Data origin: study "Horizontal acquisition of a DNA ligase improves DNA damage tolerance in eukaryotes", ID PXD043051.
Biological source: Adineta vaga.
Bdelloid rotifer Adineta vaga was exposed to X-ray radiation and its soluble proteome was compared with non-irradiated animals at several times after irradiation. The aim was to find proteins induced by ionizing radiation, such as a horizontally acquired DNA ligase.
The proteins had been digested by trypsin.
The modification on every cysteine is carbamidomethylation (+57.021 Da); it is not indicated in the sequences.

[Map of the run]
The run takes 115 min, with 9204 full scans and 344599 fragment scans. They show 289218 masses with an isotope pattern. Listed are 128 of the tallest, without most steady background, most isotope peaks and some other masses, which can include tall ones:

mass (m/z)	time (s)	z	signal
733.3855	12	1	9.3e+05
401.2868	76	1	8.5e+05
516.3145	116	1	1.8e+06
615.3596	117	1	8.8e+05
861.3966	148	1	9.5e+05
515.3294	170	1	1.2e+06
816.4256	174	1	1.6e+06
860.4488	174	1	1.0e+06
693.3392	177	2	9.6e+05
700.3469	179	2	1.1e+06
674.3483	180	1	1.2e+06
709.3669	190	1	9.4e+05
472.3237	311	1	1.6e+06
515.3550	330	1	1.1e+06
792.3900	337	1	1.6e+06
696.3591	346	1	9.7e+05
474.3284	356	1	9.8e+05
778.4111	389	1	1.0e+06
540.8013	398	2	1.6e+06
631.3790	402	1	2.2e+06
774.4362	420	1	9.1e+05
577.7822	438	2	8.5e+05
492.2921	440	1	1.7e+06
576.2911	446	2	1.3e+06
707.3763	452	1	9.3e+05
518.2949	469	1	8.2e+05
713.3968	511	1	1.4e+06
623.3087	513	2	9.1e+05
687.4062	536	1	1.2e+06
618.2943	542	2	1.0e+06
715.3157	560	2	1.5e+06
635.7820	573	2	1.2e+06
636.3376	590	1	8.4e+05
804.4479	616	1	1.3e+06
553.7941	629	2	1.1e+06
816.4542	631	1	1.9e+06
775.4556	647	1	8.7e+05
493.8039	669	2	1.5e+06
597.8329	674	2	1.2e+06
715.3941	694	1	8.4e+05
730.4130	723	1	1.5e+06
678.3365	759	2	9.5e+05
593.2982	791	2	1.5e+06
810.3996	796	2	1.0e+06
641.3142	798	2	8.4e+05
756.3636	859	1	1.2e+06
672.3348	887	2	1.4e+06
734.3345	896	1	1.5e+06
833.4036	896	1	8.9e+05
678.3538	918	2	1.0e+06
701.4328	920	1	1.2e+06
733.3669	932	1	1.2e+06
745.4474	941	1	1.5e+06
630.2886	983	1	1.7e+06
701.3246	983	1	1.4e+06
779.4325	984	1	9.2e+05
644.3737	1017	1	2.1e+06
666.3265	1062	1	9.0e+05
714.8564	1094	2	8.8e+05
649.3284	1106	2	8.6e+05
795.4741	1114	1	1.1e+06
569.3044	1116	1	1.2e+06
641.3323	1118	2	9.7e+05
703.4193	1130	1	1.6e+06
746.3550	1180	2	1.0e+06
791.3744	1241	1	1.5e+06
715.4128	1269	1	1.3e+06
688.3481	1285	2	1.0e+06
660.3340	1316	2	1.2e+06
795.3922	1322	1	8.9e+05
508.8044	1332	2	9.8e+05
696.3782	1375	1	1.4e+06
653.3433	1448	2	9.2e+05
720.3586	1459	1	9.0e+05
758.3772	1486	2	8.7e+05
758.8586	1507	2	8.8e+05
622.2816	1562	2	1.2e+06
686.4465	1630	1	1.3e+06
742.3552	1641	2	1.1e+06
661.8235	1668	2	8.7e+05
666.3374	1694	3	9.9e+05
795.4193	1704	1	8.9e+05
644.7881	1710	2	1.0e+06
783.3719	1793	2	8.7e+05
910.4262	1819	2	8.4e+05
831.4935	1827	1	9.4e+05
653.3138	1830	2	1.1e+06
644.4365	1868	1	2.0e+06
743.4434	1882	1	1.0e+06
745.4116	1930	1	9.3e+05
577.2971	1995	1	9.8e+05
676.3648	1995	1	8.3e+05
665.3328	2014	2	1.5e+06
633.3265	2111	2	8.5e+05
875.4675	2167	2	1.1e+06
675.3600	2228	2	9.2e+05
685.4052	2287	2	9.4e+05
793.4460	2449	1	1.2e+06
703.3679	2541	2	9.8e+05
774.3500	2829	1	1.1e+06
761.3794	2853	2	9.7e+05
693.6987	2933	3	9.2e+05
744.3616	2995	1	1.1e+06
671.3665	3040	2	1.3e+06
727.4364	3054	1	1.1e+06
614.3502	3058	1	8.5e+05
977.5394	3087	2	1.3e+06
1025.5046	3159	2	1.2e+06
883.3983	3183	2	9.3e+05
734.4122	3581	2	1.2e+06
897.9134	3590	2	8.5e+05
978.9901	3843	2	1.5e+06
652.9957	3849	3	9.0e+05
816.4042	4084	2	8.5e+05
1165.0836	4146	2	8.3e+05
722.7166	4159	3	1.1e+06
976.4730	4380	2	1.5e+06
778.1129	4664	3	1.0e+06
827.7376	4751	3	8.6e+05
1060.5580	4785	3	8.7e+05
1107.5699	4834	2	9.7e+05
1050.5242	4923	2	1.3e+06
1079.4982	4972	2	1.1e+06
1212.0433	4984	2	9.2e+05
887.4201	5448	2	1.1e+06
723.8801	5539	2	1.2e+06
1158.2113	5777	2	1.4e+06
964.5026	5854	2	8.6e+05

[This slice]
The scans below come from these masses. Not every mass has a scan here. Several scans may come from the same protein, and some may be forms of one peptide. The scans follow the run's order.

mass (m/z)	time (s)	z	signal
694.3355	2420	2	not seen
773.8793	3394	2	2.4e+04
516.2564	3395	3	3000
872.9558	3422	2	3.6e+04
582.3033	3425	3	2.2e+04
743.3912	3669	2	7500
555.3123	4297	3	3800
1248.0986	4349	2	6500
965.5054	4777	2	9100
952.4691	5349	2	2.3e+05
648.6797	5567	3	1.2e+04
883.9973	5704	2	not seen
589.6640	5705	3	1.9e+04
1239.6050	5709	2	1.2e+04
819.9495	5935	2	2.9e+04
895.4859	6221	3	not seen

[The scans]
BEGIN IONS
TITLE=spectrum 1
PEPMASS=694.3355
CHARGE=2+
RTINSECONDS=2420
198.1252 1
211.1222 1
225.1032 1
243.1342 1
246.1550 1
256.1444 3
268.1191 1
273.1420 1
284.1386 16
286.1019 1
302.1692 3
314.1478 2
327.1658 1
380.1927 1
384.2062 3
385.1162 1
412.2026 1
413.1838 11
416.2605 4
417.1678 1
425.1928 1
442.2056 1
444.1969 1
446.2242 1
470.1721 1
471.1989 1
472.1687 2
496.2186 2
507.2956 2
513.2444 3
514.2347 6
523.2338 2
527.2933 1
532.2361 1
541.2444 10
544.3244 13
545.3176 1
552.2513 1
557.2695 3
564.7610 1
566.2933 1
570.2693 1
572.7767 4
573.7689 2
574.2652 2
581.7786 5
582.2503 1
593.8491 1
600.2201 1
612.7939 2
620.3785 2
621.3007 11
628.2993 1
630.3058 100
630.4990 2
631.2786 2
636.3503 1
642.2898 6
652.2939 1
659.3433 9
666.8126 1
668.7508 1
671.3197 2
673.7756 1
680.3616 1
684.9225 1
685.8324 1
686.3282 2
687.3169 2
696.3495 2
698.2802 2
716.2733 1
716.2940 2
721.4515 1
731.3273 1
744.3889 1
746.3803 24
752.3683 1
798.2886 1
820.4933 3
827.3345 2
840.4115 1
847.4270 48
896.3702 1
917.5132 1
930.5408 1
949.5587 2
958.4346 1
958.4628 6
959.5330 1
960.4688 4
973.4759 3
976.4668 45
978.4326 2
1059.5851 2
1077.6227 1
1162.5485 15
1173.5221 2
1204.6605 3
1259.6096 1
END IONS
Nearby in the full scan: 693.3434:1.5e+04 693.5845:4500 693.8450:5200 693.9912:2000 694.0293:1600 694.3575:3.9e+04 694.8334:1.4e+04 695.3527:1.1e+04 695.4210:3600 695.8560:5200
Peak labels:
246.1550  y2 +AR
416.2605  y4 +GL
544.3244  y5 +Q
659.3433  y6 +D
746.3803  y7 +S
847.4270  y8 +T
976.4668  y9 +E
1162.5485  y10 +W
581.7786  y10²⁺
1259.6096  y11 +P
630.3058  y11²⁺
412.2026  b4
541.2444  b5 +E
642.2898  b6 +T
527.2933  y5-NH3
958.4628  y9-H2O
572.7767  y10-H2O²⁺
621.3007  y11-H2O²⁺
523.2338  b5-H2O
198.1252  a3
384.2062  a4
513.2444  a5
685.8324  parent-NH3²⁺
256.1444  PW-CO internal
284.1386  PW internal
413.1838  PWE internal
716.2940  PWETSD internal
686.3282  parent-NH3²⁺+i
Top hit: GAPWETSDQGLAR
Confidence: 99%
Competing matches: none in contention
From: ORM1-like protein (BJG266_LOCUS29291, A0A814ICZ5, Adineta steineri)

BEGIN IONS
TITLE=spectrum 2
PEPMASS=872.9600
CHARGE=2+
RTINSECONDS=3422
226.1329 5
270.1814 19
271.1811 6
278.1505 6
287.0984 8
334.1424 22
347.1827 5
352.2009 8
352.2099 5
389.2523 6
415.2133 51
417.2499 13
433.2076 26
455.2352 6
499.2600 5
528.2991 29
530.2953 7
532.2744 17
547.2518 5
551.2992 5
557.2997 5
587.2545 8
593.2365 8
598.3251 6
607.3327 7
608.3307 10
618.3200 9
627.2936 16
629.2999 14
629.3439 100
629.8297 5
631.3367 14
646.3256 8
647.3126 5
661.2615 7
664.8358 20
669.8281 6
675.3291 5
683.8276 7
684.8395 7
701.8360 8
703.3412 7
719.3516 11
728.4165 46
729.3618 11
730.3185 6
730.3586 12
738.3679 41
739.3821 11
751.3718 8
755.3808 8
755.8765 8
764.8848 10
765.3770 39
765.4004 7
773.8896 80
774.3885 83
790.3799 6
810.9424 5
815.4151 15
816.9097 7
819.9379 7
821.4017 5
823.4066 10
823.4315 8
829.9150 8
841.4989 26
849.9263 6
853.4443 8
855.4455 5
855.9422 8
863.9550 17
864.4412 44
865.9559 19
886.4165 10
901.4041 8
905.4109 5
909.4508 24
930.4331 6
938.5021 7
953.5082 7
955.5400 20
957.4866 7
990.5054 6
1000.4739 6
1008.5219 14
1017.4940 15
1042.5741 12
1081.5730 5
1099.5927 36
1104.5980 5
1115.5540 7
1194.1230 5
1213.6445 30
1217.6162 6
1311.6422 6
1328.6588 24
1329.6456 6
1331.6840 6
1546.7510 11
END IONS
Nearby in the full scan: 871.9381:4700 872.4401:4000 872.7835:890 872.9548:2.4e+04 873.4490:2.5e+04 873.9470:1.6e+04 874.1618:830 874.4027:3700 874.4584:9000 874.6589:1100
Peak labels:
278.1505  y2 +MK
415.2133  y3 +H
528.2991  y4 +L
629.3439  y5 +T
728.4165  y6 +V
841.4989  y7 +L
955.5400  y8 +N
1042.5741  y9 +S
1099.5927  y10 +G
1213.6445  y11 +N
1328.6588  y12 +D
664.8358  y12²⁺
738.3679  y13²⁺ +F
1546.7510  y14 +A
773.8896  y14²⁺
823.4315  y15²⁺ +V
270.1814  b3 +VVA
417.2499  b4 +F
532.2744  b5 +D
646.3256  b6 +N
703.3412  b7 +G
790.3799  b8 +S
1017.4940  b10 +NL
1217.6162  b12 +VT
938.5021  y8-NH3
1081.5730  y10-H2O
598.3251  y11-H2O²⁺
1311.6422  y12-NH3
729.3618  y13-H2O²⁺
764.8848  y14-H2O²⁺
765.3770  y14-NH3²⁺
629.2999  b6-NH3
886.4165  b9-H2O
1000.4739  b10-NH3
389.2523  a4
863.9550  parent-H2O²⁺
864.4412  parent-NH3²⁺
287.0984  DNG internal
334.1424  AFD internal
352.2009  TLH internal
433.2076  VAFD internal
774.3885  y14²⁺+i
Top hit: VVAFDNGSNLVTLHMK
Confidence: 99%
Competing matches: none in contention
From: Integrin beta (EDS130_LOCUS31737, A0A815F9G5, Adineta ricciae)

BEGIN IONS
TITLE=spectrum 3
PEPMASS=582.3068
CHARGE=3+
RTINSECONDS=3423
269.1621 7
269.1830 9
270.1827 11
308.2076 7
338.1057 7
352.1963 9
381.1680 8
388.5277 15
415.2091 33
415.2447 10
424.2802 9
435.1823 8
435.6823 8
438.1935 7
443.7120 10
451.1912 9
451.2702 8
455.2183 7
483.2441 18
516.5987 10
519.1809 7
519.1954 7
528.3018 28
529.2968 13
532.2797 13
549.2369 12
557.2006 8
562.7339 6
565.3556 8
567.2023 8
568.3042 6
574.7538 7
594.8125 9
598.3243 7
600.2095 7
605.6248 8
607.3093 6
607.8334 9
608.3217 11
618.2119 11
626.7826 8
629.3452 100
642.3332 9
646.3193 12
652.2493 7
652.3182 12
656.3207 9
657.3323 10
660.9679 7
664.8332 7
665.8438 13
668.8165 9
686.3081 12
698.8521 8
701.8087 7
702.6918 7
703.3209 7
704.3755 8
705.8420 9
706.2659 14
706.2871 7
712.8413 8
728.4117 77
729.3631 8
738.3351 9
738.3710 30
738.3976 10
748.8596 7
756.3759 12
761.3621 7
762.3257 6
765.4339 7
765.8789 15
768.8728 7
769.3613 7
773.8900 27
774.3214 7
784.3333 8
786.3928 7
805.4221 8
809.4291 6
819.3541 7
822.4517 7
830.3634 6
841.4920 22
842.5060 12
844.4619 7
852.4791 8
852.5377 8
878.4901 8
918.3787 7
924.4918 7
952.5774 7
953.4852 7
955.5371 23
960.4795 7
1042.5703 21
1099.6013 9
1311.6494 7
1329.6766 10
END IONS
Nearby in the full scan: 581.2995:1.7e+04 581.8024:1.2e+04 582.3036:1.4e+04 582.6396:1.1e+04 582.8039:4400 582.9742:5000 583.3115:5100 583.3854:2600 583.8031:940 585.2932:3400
Same neutral mass as scan 2, at another charge and at about the same time. Shared peaks include scan 2's y6, y7, y8, y9, y10, y12²⁺, y13²⁺ and y14²⁺.
Peak labels:
415.2091  y3 +HMK
528.3018  y4 +L
629.3452  y5 +T
728.4117  y6 +V
841.4920  y7 +L
955.5371  y8 +N
1042.5703  y9 +S
1099.6013  y10 +G
664.8332  y12²⁺ +DN
738.3710  y13²⁺ +F
773.8900  y14²⁺ +A
270.1827  b3 +VVA
532.2797  b5 +FD
646.3193  b6 +N
598.3243  y11-H2O²⁺
1311.6494  y12-NH3
656.3207  y12-NH3²⁺
729.3631  y13-H2O²⁺
686.3081  b7-NH3
352.1963  TLH internal
451.2702  VTLH internal
Top hit: VVAFDNGSNLVTLHMK
Confidence: 99%
Competing matches: none in contention
From: Integrin beta (EDS130_LOCUS31737, A0A815F9G5, Adineta ricciae)

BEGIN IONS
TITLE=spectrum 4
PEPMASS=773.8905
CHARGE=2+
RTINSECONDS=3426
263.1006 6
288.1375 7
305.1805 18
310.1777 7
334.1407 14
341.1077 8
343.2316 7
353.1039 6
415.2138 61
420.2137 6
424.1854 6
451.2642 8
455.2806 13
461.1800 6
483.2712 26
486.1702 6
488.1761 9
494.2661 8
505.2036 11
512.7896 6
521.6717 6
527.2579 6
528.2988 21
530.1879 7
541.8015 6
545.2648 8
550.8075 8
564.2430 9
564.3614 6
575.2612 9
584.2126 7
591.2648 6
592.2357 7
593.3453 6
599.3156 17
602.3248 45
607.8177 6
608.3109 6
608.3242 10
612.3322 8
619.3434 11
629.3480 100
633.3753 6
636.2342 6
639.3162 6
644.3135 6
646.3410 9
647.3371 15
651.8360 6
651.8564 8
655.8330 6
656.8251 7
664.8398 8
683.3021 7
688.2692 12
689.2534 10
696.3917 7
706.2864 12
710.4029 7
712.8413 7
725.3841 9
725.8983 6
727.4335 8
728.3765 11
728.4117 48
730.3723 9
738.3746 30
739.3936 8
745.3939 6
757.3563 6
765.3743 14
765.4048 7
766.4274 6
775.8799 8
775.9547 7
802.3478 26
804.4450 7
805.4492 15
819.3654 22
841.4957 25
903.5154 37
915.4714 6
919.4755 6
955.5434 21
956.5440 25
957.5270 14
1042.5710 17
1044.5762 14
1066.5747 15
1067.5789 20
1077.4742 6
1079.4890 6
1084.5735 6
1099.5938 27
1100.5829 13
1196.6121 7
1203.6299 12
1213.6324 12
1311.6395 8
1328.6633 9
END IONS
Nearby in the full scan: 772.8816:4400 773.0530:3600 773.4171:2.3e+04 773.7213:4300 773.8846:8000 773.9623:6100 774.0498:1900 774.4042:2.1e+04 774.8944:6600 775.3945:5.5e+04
Against scan 3, the neutral mass is about 198.13 Da lighter. Shared peaks include that scan's y5, y6, y7, y8, y9, y10, y12²⁺ and y13²⁺. Shifted by that mass: that scan's b5 to 334.1407 (b3 here).
Peak labels:
415.2138  y3 +HMK
528.2988  y4 +L
629.3480  y5 +T
728.4117  y6 +V
841.4957  y7 +L
955.5434  y8 +N
1042.5710  y9 +S
1099.5938  y10 +G
1213.6324  y11 +N
1328.6633  y12 +D
664.8398  y12²⁺
738.3746  y13²⁺ +F
334.1407  b3 +AFD
505.2036  b5 +NG
592.2357  b6 +S
706.2864  b7 +N
819.3654  b8 +L
710.4029  y6-H2O
512.7896  y9-H2O²⁺
1196.6121  y11-NH3
1311.6395  y12-NH3
655.8330  y12-H2O²⁺
488.1761  b5-NH3
688.2692  b7-H2O
689.2534  b7-NH3
802.3478  b8-NH3
564.2430  a6
765.3743  parent-NH3²⁺
451.2642  VTLH internal
956.5440  y8+i
Top hit: AFDNGSNLVTLHMK
Confidence: 99%
Competing matches: none in contention
From: Integrin beta (EDS130_LOCUS31737, A0A815F9G5, Adineta ricciae)

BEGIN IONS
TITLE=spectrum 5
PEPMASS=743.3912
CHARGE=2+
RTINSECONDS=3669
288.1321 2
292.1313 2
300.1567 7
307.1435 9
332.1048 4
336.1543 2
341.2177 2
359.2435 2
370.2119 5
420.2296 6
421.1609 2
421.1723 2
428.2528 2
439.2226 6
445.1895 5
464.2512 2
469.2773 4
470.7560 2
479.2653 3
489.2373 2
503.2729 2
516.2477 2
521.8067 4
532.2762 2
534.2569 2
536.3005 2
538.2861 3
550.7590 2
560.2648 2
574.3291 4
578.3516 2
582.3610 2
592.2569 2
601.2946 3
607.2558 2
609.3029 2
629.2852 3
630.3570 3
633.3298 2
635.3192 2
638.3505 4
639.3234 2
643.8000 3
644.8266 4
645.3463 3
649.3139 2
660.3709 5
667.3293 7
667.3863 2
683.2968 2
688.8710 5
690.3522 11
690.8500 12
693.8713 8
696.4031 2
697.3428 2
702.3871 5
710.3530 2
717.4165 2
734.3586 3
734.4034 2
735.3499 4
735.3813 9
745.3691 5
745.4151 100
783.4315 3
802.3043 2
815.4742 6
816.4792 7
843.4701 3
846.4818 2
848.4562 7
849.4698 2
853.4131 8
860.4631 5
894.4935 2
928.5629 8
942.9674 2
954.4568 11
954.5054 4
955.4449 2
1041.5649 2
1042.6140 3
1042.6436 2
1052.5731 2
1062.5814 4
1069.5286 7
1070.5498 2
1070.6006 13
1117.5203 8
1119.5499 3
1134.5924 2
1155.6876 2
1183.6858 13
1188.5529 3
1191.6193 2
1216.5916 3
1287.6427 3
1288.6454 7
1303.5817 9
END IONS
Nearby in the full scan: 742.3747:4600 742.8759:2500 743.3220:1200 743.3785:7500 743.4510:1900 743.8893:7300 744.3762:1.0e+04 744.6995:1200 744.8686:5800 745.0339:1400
Relative to scan 3, this peptide measures about 259.13 Da lighter. The peaks in common include scan 3's b5. Moved by the same mass: that scan's y5 to 370.2119 (y3 here), y6 to 469.2773 (y4 here), y7 to 582.3610 (y5 here), y8 to 696.4031 (y6 here), y9 to 783.4315 (y7 here).
Peak labels:
370.2119  y3 +TLH
469.2773  y4 +V
582.3610  y5 +L
696.4031  y6 +N
783.4315  y7 +S
954.5054  y9 +NG
1069.5286  y10 +D
1216.5916  y11 +F
1287.6427  y12 +A
532.2762  b5
635.3192  y12-H2O²⁺
629.2852  b6-NH3
Top hit: VVAFDNGSNLVTLH
Confidence: 90%
Competing matches: none in contention
From: Integrin beta (EDS130_LOCUS31737, A0A815F9G5, Adineta ricciae)

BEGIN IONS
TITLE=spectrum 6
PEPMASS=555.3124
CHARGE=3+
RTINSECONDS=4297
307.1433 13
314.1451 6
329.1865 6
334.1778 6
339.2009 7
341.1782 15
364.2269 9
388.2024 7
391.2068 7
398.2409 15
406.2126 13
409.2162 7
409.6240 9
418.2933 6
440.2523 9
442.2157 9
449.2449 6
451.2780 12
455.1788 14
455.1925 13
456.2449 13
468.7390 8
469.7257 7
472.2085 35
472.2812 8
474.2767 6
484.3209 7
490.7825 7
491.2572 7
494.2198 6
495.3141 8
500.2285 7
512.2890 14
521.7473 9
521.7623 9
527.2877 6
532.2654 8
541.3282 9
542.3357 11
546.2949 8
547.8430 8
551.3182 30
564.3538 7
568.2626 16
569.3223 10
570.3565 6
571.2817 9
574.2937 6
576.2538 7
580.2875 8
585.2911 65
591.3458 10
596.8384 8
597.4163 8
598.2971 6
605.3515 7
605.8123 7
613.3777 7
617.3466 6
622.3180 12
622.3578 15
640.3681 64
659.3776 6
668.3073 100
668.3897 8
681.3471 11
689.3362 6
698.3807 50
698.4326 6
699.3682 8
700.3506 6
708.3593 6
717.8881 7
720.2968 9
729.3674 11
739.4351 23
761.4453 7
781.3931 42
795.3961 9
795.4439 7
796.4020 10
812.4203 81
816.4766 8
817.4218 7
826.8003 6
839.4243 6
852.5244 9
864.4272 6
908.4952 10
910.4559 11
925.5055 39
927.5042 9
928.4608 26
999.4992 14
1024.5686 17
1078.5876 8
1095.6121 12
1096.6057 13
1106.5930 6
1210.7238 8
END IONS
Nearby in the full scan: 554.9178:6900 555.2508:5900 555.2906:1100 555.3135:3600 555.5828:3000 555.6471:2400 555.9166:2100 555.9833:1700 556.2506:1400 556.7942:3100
Peak labels:
472.2085  y3 +HCR
585.2911  y4 +I
698.3807  y5 +L
812.4203  y6 +N
925.5055  y7 +I
1024.5686  y8 +V
1095.6121  y9 +A
456.2449  b5
569.3223  b6 +I
640.3681  b7 +A
739.4351  b8 +V
852.5244  b9 +I
455.1788  y3-NH3
568.2626  y4-NH3
681.3471  y5-NH3
341.1782  y5-NH3²⁺
795.3961  y6-NH3
1078.5876  y9-NH3
551.3182  b6-H2O
622.3578  b7-H2O
398.2409  AVIN internal
1096.6057  y9+i
Top hit: PGLTSIAVINLIHCR
Confidence: 99%
Competing matches: none in contention
From: Integrin beta (EDS130_LOCUS31737, A0A815F9G5, Adineta ricciae)

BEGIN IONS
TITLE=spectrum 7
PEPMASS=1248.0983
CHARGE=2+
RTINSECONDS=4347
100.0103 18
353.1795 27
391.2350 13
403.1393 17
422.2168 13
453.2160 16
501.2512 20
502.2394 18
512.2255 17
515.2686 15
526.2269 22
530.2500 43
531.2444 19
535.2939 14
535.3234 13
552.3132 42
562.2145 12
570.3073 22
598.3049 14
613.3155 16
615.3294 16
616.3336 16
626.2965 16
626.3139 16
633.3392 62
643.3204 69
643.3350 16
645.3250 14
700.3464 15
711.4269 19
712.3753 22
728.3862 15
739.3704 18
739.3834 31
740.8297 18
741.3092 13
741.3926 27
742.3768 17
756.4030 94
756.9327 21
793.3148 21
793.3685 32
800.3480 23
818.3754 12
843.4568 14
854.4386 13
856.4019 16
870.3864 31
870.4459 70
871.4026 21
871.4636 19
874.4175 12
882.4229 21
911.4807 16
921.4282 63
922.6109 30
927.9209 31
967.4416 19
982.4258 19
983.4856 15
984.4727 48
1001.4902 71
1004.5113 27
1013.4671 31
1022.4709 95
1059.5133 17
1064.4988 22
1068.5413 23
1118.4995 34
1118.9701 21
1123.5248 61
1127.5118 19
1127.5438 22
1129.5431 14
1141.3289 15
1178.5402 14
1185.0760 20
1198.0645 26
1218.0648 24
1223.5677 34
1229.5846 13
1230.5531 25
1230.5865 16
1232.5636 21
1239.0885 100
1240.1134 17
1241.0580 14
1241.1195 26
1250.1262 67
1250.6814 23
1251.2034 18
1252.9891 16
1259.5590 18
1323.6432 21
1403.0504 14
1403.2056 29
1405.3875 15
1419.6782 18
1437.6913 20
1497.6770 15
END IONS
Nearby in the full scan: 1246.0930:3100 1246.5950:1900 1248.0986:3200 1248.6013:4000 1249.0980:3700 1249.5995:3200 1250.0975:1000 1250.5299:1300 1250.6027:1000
Peak labels:
391.2350  y3 +MLK
633.3392  y5 +QN
793.3685  y6 +C
921.4282  y7 +Q
1022.4709  y8 +T
1123.5248  y9 +T
1437.6913  y12 +KSV
983.4856  y17²⁺
1127.5438  y19²⁺ +QC
643.3204  b5
756.4030  b6 +I
870.4459  b7 +N
1001.4902  b8 +M
1118.4995  b19²⁺
739.3704  y13-NH3²⁺
353.1795  b3-NH3
512.2255  b4-H2O
626.2965  b5-NH3
739.3834  b6-NH3
984.4727  b8-NH3
728.3862  b13-H2O²⁺
615.3294  a5
1239.0885  parent-H2O²⁺
403.1393  CQN internal
Top hit: QLQCLINMGKSVTTQCQNMLK
Confidence: 45%
Competing matches: QLQCLLNMGKSVTTQCQNMLK 45%
The I/L forms fit the peaks equally well.
From: Golgi apparatus protein 1 (BJG266_LOCUS13471, A0A814DE07, Adineta steineri)

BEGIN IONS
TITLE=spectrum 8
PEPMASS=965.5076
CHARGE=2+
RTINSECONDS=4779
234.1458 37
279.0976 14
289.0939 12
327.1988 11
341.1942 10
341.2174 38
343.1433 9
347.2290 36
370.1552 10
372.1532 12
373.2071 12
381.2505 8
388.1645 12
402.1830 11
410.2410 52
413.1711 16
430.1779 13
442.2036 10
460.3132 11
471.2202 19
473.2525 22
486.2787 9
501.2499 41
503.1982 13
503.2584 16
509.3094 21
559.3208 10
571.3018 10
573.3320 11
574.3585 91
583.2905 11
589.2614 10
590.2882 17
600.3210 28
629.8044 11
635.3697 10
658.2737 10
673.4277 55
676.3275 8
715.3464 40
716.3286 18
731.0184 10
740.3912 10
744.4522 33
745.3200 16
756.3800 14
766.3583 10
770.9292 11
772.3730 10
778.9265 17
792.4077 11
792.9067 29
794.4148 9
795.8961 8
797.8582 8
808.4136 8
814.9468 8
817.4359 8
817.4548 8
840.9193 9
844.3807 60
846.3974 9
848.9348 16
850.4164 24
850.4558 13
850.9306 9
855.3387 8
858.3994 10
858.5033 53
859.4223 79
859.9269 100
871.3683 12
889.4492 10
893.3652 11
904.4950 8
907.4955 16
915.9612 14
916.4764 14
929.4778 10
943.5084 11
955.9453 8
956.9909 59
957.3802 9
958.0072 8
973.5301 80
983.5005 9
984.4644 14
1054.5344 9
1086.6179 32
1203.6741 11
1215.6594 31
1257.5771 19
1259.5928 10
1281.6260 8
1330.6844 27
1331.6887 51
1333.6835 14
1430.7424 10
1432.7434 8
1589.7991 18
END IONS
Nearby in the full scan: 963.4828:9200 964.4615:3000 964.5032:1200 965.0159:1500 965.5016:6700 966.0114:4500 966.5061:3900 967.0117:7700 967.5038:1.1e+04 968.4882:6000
Peak labels:
234.1458  y2 +SK
347.2290  y3 +I
460.3132  y4 +L
574.3585  y5 +N
673.4277  y6 +V
744.4522  y7 +A
858.5033  y8 +N
973.5301  y9 +D
1086.6179  y10 +L
1215.6594  y11 +E
1330.6844  y12 +D
1589.7991  y14 +CV
859.4223  y15²⁺ +Q
915.9612  y16²⁺ +L
341.2174  b3 +VLQ
501.2499  b4 +C
600.3210  b5 +V
715.3464  b6 +D
844.3807  b7 +E
1257.5771  b11
850.4164  y15-H2O²⁺
583.2905  b5-NH3
473.2525  a4
956.9909  parent-NH3²⁺
289.0939  QC internal
388.1645  QCV internal
402.1830  LQC internal
859.9269  y15²⁺+i
Top hit: VLQCVDELDNAVNLISK
Confidence: 99%
Competing matches: none in contention
From: Golgi apparatus protein 1 (BJG266_LOCUS13471, A0A814DE07, Adineta steineri)

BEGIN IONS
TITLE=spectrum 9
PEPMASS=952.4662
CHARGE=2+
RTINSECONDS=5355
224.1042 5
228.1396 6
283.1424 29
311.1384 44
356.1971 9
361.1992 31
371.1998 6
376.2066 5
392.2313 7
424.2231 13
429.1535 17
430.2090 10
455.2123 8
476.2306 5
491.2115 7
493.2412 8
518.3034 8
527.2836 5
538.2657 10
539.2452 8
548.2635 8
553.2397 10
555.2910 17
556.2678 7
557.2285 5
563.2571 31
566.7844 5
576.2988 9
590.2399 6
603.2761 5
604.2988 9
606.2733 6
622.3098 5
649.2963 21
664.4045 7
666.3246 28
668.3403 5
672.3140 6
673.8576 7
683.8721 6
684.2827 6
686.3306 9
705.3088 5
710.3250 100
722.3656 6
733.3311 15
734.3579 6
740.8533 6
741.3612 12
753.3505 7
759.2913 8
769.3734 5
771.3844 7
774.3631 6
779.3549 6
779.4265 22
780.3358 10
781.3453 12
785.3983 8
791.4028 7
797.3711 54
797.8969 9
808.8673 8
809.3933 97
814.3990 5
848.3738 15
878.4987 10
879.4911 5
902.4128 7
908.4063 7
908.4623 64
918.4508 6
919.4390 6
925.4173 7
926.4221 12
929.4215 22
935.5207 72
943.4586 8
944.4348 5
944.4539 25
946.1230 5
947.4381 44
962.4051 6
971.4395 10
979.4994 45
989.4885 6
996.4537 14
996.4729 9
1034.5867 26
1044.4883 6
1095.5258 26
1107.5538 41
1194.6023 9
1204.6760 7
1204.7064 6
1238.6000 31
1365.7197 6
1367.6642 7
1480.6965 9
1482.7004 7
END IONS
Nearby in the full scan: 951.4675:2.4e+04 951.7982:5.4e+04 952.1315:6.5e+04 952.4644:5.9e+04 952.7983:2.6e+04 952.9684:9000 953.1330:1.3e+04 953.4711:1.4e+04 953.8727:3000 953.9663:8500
Peak labels:
563.2571  y4
710.3250  y5 +F
809.3933  y6 +V
908.4623  y7 +V
979.4994  y8 +A
1107.5538  y9 +Q
1238.6000  y10 +M
1480.6965  y12 +NQ
740.8533  y12²⁺
311.1384  b2 +YF
424.2231  b3 +I
538.2657  b4 +N
666.3246  b5 +Q
797.3711  b6 +M
925.4173  b7 +Q
996.4537  b8 +A
1095.5258  b9 +V
1194.6023  b10 +V
430.2090  y3-H2O
649.2963  b5-NH3
779.3549  b6-H2O
780.3358  b6-NH3
908.4063  b7-NH3
283.1424  a2
769.3734  a6
943.4586  parent-H2O²⁺
356.1971  INQ internal
Top hit: YFINQMQAVVFN(+0.98)DWK
Confidence: 95%
Competing matches: none in contention
From: Golgi apparatus protein 1 (BJG266_LOCUS13471, A0A814DE07, Adineta steineri)

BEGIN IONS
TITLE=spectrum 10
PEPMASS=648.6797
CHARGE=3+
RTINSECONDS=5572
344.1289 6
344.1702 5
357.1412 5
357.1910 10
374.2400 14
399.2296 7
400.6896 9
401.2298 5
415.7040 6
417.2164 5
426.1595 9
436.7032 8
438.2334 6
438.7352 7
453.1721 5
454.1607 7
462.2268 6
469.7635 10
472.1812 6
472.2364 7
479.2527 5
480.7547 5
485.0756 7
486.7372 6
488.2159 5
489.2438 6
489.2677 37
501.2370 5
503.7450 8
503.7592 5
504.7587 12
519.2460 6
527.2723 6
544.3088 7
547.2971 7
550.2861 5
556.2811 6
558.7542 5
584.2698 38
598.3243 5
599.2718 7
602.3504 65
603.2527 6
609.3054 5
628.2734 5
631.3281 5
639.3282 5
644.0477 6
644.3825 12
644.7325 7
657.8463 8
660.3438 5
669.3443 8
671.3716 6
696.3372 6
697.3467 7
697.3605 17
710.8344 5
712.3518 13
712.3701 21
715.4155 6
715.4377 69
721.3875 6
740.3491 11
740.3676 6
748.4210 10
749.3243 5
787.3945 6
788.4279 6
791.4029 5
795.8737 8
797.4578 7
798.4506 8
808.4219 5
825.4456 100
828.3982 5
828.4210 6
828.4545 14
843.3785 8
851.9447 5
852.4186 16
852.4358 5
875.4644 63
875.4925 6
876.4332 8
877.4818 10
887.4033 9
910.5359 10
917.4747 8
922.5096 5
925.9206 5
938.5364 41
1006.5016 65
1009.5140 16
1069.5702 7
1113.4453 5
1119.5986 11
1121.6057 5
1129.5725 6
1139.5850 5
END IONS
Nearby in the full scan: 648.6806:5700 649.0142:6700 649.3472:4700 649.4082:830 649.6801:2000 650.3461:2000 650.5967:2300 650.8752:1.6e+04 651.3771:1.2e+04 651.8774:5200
Peak labels:
374.2400  y3 +NLK
489.2677  y4 +D
602.3504  y5 +L
715.4377  y6 +L
875.4644  y7 +C
438.2334  y7²⁺
1006.5016  y8 +M
503.7592  y8²⁺
1119.5986  y9 +I
851.9447  y15²⁺
598.3243  b6
712.3701  b7 +N
825.4456  b8 +I
938.5364  b9 +I
469.7635  b9²⁺
1069.5702  b10 +M
472.2364  y4-NH3
808.4219  b8-NH3
797.4578  a8
910.5359  a9
357.1412  PGDS internal
584.2698  PGDSNI internal
438.7352  y7²⁺+i
Top hit: IKPGDSNIIMCLLDNLK
Confidence: 99%
Competing matches: none in contention
From: Golgi apparatus protein 1 (BJG266_LOCUS13471, A0A814DE07, Adineta steineri)

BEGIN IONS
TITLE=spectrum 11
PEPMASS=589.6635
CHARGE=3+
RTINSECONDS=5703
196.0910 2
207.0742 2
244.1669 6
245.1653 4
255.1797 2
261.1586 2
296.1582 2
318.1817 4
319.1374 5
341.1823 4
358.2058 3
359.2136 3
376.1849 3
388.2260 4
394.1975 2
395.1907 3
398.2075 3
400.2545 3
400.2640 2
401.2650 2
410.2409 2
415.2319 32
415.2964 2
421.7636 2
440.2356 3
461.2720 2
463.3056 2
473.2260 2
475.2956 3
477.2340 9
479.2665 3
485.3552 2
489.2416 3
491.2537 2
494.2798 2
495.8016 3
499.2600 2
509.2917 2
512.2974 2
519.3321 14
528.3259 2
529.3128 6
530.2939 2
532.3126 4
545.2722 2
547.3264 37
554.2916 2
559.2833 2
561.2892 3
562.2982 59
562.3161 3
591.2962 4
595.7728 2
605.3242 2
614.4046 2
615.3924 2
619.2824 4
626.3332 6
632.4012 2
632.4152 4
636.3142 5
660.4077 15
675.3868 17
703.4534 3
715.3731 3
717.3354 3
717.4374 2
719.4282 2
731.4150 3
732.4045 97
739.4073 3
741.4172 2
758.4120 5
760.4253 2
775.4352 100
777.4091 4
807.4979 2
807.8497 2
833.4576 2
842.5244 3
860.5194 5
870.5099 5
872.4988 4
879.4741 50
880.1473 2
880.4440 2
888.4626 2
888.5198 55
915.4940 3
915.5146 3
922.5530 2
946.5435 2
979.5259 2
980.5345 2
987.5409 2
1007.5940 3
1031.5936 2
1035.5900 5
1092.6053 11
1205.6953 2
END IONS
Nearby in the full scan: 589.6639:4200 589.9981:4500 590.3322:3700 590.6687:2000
Peak labels: nothing assigned
Top hit: not identified

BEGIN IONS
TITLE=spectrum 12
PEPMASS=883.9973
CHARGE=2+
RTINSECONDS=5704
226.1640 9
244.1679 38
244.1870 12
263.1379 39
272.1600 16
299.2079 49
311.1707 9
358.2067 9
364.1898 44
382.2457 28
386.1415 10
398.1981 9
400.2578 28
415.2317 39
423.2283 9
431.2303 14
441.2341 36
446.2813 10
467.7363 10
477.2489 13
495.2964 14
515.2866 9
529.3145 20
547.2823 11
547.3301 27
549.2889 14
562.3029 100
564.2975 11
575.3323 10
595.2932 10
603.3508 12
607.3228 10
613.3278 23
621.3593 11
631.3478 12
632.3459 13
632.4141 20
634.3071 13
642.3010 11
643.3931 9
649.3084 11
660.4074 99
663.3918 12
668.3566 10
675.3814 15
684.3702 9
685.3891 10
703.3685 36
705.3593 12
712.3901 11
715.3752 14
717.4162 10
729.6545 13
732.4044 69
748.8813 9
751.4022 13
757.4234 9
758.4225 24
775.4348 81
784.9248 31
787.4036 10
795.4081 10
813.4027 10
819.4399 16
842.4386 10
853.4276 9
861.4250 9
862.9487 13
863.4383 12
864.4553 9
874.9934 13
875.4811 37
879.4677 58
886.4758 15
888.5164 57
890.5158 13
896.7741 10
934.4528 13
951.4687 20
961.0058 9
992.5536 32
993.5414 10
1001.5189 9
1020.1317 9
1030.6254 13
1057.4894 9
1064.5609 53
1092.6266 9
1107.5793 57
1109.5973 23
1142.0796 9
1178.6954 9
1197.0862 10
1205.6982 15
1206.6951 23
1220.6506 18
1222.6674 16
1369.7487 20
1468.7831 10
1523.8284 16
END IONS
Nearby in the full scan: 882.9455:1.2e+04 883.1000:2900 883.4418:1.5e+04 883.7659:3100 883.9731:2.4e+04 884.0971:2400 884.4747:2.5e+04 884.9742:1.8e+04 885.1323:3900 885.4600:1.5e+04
Peak labels: nothing assigned
Top hit: not identified

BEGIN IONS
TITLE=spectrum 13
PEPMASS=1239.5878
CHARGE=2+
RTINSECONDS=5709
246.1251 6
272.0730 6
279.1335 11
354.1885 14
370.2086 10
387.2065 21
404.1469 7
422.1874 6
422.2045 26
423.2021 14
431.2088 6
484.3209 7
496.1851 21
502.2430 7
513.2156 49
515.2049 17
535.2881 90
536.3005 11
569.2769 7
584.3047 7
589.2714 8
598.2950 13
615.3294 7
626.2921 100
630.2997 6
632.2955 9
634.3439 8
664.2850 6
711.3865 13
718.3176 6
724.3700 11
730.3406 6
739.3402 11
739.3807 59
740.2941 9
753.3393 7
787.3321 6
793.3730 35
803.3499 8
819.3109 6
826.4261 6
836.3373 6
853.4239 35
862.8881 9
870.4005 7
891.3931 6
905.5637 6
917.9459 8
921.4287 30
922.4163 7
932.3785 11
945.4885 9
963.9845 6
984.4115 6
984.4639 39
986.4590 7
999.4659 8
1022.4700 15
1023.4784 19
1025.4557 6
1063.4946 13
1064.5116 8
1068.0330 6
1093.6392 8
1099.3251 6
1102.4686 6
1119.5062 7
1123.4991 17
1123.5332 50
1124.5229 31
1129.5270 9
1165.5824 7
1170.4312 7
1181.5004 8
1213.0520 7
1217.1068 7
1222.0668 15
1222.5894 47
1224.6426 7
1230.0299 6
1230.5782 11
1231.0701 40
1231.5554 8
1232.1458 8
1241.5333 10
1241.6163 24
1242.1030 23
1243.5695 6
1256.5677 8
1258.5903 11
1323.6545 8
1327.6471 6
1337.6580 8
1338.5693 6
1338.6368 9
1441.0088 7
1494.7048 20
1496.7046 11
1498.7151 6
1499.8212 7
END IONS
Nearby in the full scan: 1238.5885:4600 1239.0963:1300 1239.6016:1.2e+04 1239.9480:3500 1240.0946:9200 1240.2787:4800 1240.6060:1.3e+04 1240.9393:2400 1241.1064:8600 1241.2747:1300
Peak labels:
793.3730  y6
921.4287  y7 +Q
1022.4700  y8 +T
1123.5332  y9 +T
1222.5894  y10 +V
870.4005  y15²⁺
1063.4946  y18²⁺ +CLI
513.2156  b4
626.2921  b5 +L
739.3807  b6 +I
853.4239  b7 +N
984.4639  b8 +M
917.9459  y16-H2O²⁺
496.1851  b4-NH3
1023.4784  b9-H2O
1337.6580  b12-H2O
1338.6368  b12-NH3
711.3865  a6
1230.5782  parent-H2O²⁺
1231.0701  parent-NH3²⁺
387.2065  CLI internal
431.2088  NMGK internal
Top hit: (-17.03)-QLQCLINMGKSVTTQCQNMLK
Confidence: 45%
Competing matches: (-17.03)-QLQCLLNMGKSVTTQCQNMLK 45%
The I/L forms fit the peaks equally well.
From: Golgi apparatus protein 1 (BJG266_LOCUS13471, A0A814DE07, Adineta steineri)

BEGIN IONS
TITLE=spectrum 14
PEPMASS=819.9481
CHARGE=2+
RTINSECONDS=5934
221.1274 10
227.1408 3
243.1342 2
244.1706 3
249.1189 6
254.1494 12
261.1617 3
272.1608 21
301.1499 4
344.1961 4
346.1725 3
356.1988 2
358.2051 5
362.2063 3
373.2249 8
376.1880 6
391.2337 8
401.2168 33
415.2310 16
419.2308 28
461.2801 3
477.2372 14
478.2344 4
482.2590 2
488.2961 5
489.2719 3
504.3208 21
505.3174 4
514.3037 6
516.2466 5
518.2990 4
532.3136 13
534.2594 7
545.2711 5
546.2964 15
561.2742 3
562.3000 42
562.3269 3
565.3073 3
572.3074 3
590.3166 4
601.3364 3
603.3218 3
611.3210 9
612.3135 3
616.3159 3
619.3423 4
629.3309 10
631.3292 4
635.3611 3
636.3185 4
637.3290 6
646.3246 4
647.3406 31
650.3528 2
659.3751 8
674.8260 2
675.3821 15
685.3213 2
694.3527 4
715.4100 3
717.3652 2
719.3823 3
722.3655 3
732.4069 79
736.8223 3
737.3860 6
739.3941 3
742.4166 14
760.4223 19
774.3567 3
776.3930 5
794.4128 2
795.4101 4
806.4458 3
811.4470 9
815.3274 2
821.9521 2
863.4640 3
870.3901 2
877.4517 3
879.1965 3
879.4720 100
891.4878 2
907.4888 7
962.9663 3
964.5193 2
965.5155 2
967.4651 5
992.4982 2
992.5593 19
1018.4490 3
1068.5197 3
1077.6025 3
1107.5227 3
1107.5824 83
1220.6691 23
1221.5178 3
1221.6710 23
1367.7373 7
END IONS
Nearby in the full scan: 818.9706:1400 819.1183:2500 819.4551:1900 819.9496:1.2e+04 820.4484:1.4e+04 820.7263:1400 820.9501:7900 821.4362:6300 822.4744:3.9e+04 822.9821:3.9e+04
Peak labels: nothing assigned
Top hit: no reliable match

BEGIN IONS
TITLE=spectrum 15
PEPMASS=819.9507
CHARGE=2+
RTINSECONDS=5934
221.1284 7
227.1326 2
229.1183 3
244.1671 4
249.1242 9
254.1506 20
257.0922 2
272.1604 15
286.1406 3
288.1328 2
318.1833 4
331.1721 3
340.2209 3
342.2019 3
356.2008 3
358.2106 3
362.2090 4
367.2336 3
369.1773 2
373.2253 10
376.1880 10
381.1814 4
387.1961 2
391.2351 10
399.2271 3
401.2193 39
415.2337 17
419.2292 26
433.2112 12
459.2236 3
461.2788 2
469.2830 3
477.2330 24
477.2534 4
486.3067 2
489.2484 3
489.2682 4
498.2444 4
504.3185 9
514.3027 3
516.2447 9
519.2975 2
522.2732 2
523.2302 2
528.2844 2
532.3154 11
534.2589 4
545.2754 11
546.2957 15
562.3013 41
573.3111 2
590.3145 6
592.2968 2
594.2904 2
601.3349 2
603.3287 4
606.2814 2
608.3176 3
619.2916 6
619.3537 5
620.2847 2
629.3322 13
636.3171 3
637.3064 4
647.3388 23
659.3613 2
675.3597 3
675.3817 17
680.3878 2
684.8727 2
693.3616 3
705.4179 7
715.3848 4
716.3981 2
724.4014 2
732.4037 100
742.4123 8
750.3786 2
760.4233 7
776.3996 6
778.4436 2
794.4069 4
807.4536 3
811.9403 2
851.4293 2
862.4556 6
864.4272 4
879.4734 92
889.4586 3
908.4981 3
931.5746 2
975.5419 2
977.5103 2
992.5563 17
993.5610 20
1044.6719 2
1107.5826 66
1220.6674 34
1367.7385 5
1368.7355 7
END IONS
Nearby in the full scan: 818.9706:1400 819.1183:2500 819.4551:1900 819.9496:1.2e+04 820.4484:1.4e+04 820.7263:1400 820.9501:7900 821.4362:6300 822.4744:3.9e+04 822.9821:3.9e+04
Peak labels: nothing assigned
Top hit: no peptide assigned

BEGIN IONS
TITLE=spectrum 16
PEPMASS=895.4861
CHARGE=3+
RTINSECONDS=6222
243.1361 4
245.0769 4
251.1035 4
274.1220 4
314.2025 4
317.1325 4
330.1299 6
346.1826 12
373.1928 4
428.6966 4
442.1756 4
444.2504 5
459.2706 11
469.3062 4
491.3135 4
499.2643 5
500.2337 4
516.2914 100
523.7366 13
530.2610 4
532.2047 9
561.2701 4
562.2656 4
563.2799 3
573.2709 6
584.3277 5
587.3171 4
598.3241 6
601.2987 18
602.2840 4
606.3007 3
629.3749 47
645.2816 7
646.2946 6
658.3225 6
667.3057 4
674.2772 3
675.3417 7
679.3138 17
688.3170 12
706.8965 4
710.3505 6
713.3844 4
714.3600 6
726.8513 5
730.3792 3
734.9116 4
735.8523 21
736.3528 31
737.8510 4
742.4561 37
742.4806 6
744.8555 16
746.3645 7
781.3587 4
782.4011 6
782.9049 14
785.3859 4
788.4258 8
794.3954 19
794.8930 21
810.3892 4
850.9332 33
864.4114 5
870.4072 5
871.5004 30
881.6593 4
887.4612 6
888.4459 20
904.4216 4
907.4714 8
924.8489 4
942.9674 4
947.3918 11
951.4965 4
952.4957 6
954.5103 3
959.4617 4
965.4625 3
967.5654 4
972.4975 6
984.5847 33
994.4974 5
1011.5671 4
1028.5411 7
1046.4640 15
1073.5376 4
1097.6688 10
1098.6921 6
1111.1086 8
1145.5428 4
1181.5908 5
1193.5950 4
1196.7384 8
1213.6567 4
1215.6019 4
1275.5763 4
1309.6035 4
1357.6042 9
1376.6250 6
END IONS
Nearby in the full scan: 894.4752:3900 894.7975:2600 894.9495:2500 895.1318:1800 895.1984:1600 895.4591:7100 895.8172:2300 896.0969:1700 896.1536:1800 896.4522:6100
Peak labels:
346.1826  y3 +NGR
459.2706  y4 +L
516.2914  y5 +G
629.3749  y6 +L
742.4561  y7 +L
871.5004  y8 +E
984.5847  y9 +I
1097.6688  y10 +I
1196.7384  y11 +V
274.1220  b2 +LC
373.1928  b3 +V
601.2987  b5 +DL
658.3225  b6 +G
947.3918  b8 +CE
1046.4640  b9 +V
1145.5428  b10 +V
499.2643  y5-NH3
967.5654  y9-NH3
1357.6042  b12-H2O
243.1361  IE internal
469.3062  IIEL internal
Top hit: LCVDLGCEVVETLVIIELLGLNGR
Confidence: 99%
Competing matches: none in contention
From: Adenine phosphoribosyltransferase (BJG266_LOCUS14093, A0A814DKI0, Adineta steineri)

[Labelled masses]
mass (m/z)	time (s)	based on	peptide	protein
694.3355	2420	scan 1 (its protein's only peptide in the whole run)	GAPWETSDQGLAR	ORM1-like protein (A0A814ICZ5) (rests on one peptide)
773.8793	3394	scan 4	AFDNGSNLVTLHMK	Integrin beta (A0A815F9G5)
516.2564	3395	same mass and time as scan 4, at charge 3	AFDNGSNLVTLHMK	Integrin beta (A0A815F9G5)
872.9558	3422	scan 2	VVAFDNGSNLVTLHMK	Integrin beta (A0A815F9G5)
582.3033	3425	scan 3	VVAFDNGSNLVTLHMK	Integrin beta (A0A815F9G5)
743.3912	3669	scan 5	VVAFDNGSNLVTLH	Integrin beta (A0A815F9G5)
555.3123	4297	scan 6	PGLTSIAVINLIHCR	Integrin beta (A0A815F9G5)
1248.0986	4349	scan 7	QLQCLINMGKSVTTQCQNMLK (I or L uncertain)	Golgi apparatus protein 1 (A0A814DE07)
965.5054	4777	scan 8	VLQCVDELDNAVNLISK	Golgi apparatus protein 1 (A0A814DE07)
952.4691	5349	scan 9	YFINQMQAVVFN(+0.98)DWK	Golgi apparatus protein 1 (A0A814DE07)
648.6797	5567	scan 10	IKPGDSNIIMCLLDNLK	Golgi apparatus protein 1 (A0A814DE07)
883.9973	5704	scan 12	unlabelled	-
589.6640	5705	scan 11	unlabelled	-
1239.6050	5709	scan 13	(-17.03)-QLQCLINMGKSVTTQCQNMLK (I or L uncertain)	Golgi apparatus protein 1 (A0A814DE07)
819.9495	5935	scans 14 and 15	unlabelled	-
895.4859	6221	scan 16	LCVDLGCEVVETLVIIELLGLNGR	Adenine phosphoribosyltransferase (A0A814DKI0)

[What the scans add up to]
- Scans 2, 3, 4, 5 and 6: 4 peptides of Integrin beta (EDS130_LOCUS31737, A0A815F9G5, Adineta ricciae). These scans cover residues 844-859 and 863-877 of its 1026 residues.
- Scans 7, 8, 9, 10 and 13: 4 peptides of Golgi apparatus protein 1 (BJG266_LOCUS13471, A0A814DE07, Adineta steineri). These scans cover residues 134-150, 217-231, 517-533 and 1105-1125 of its 1187 residues.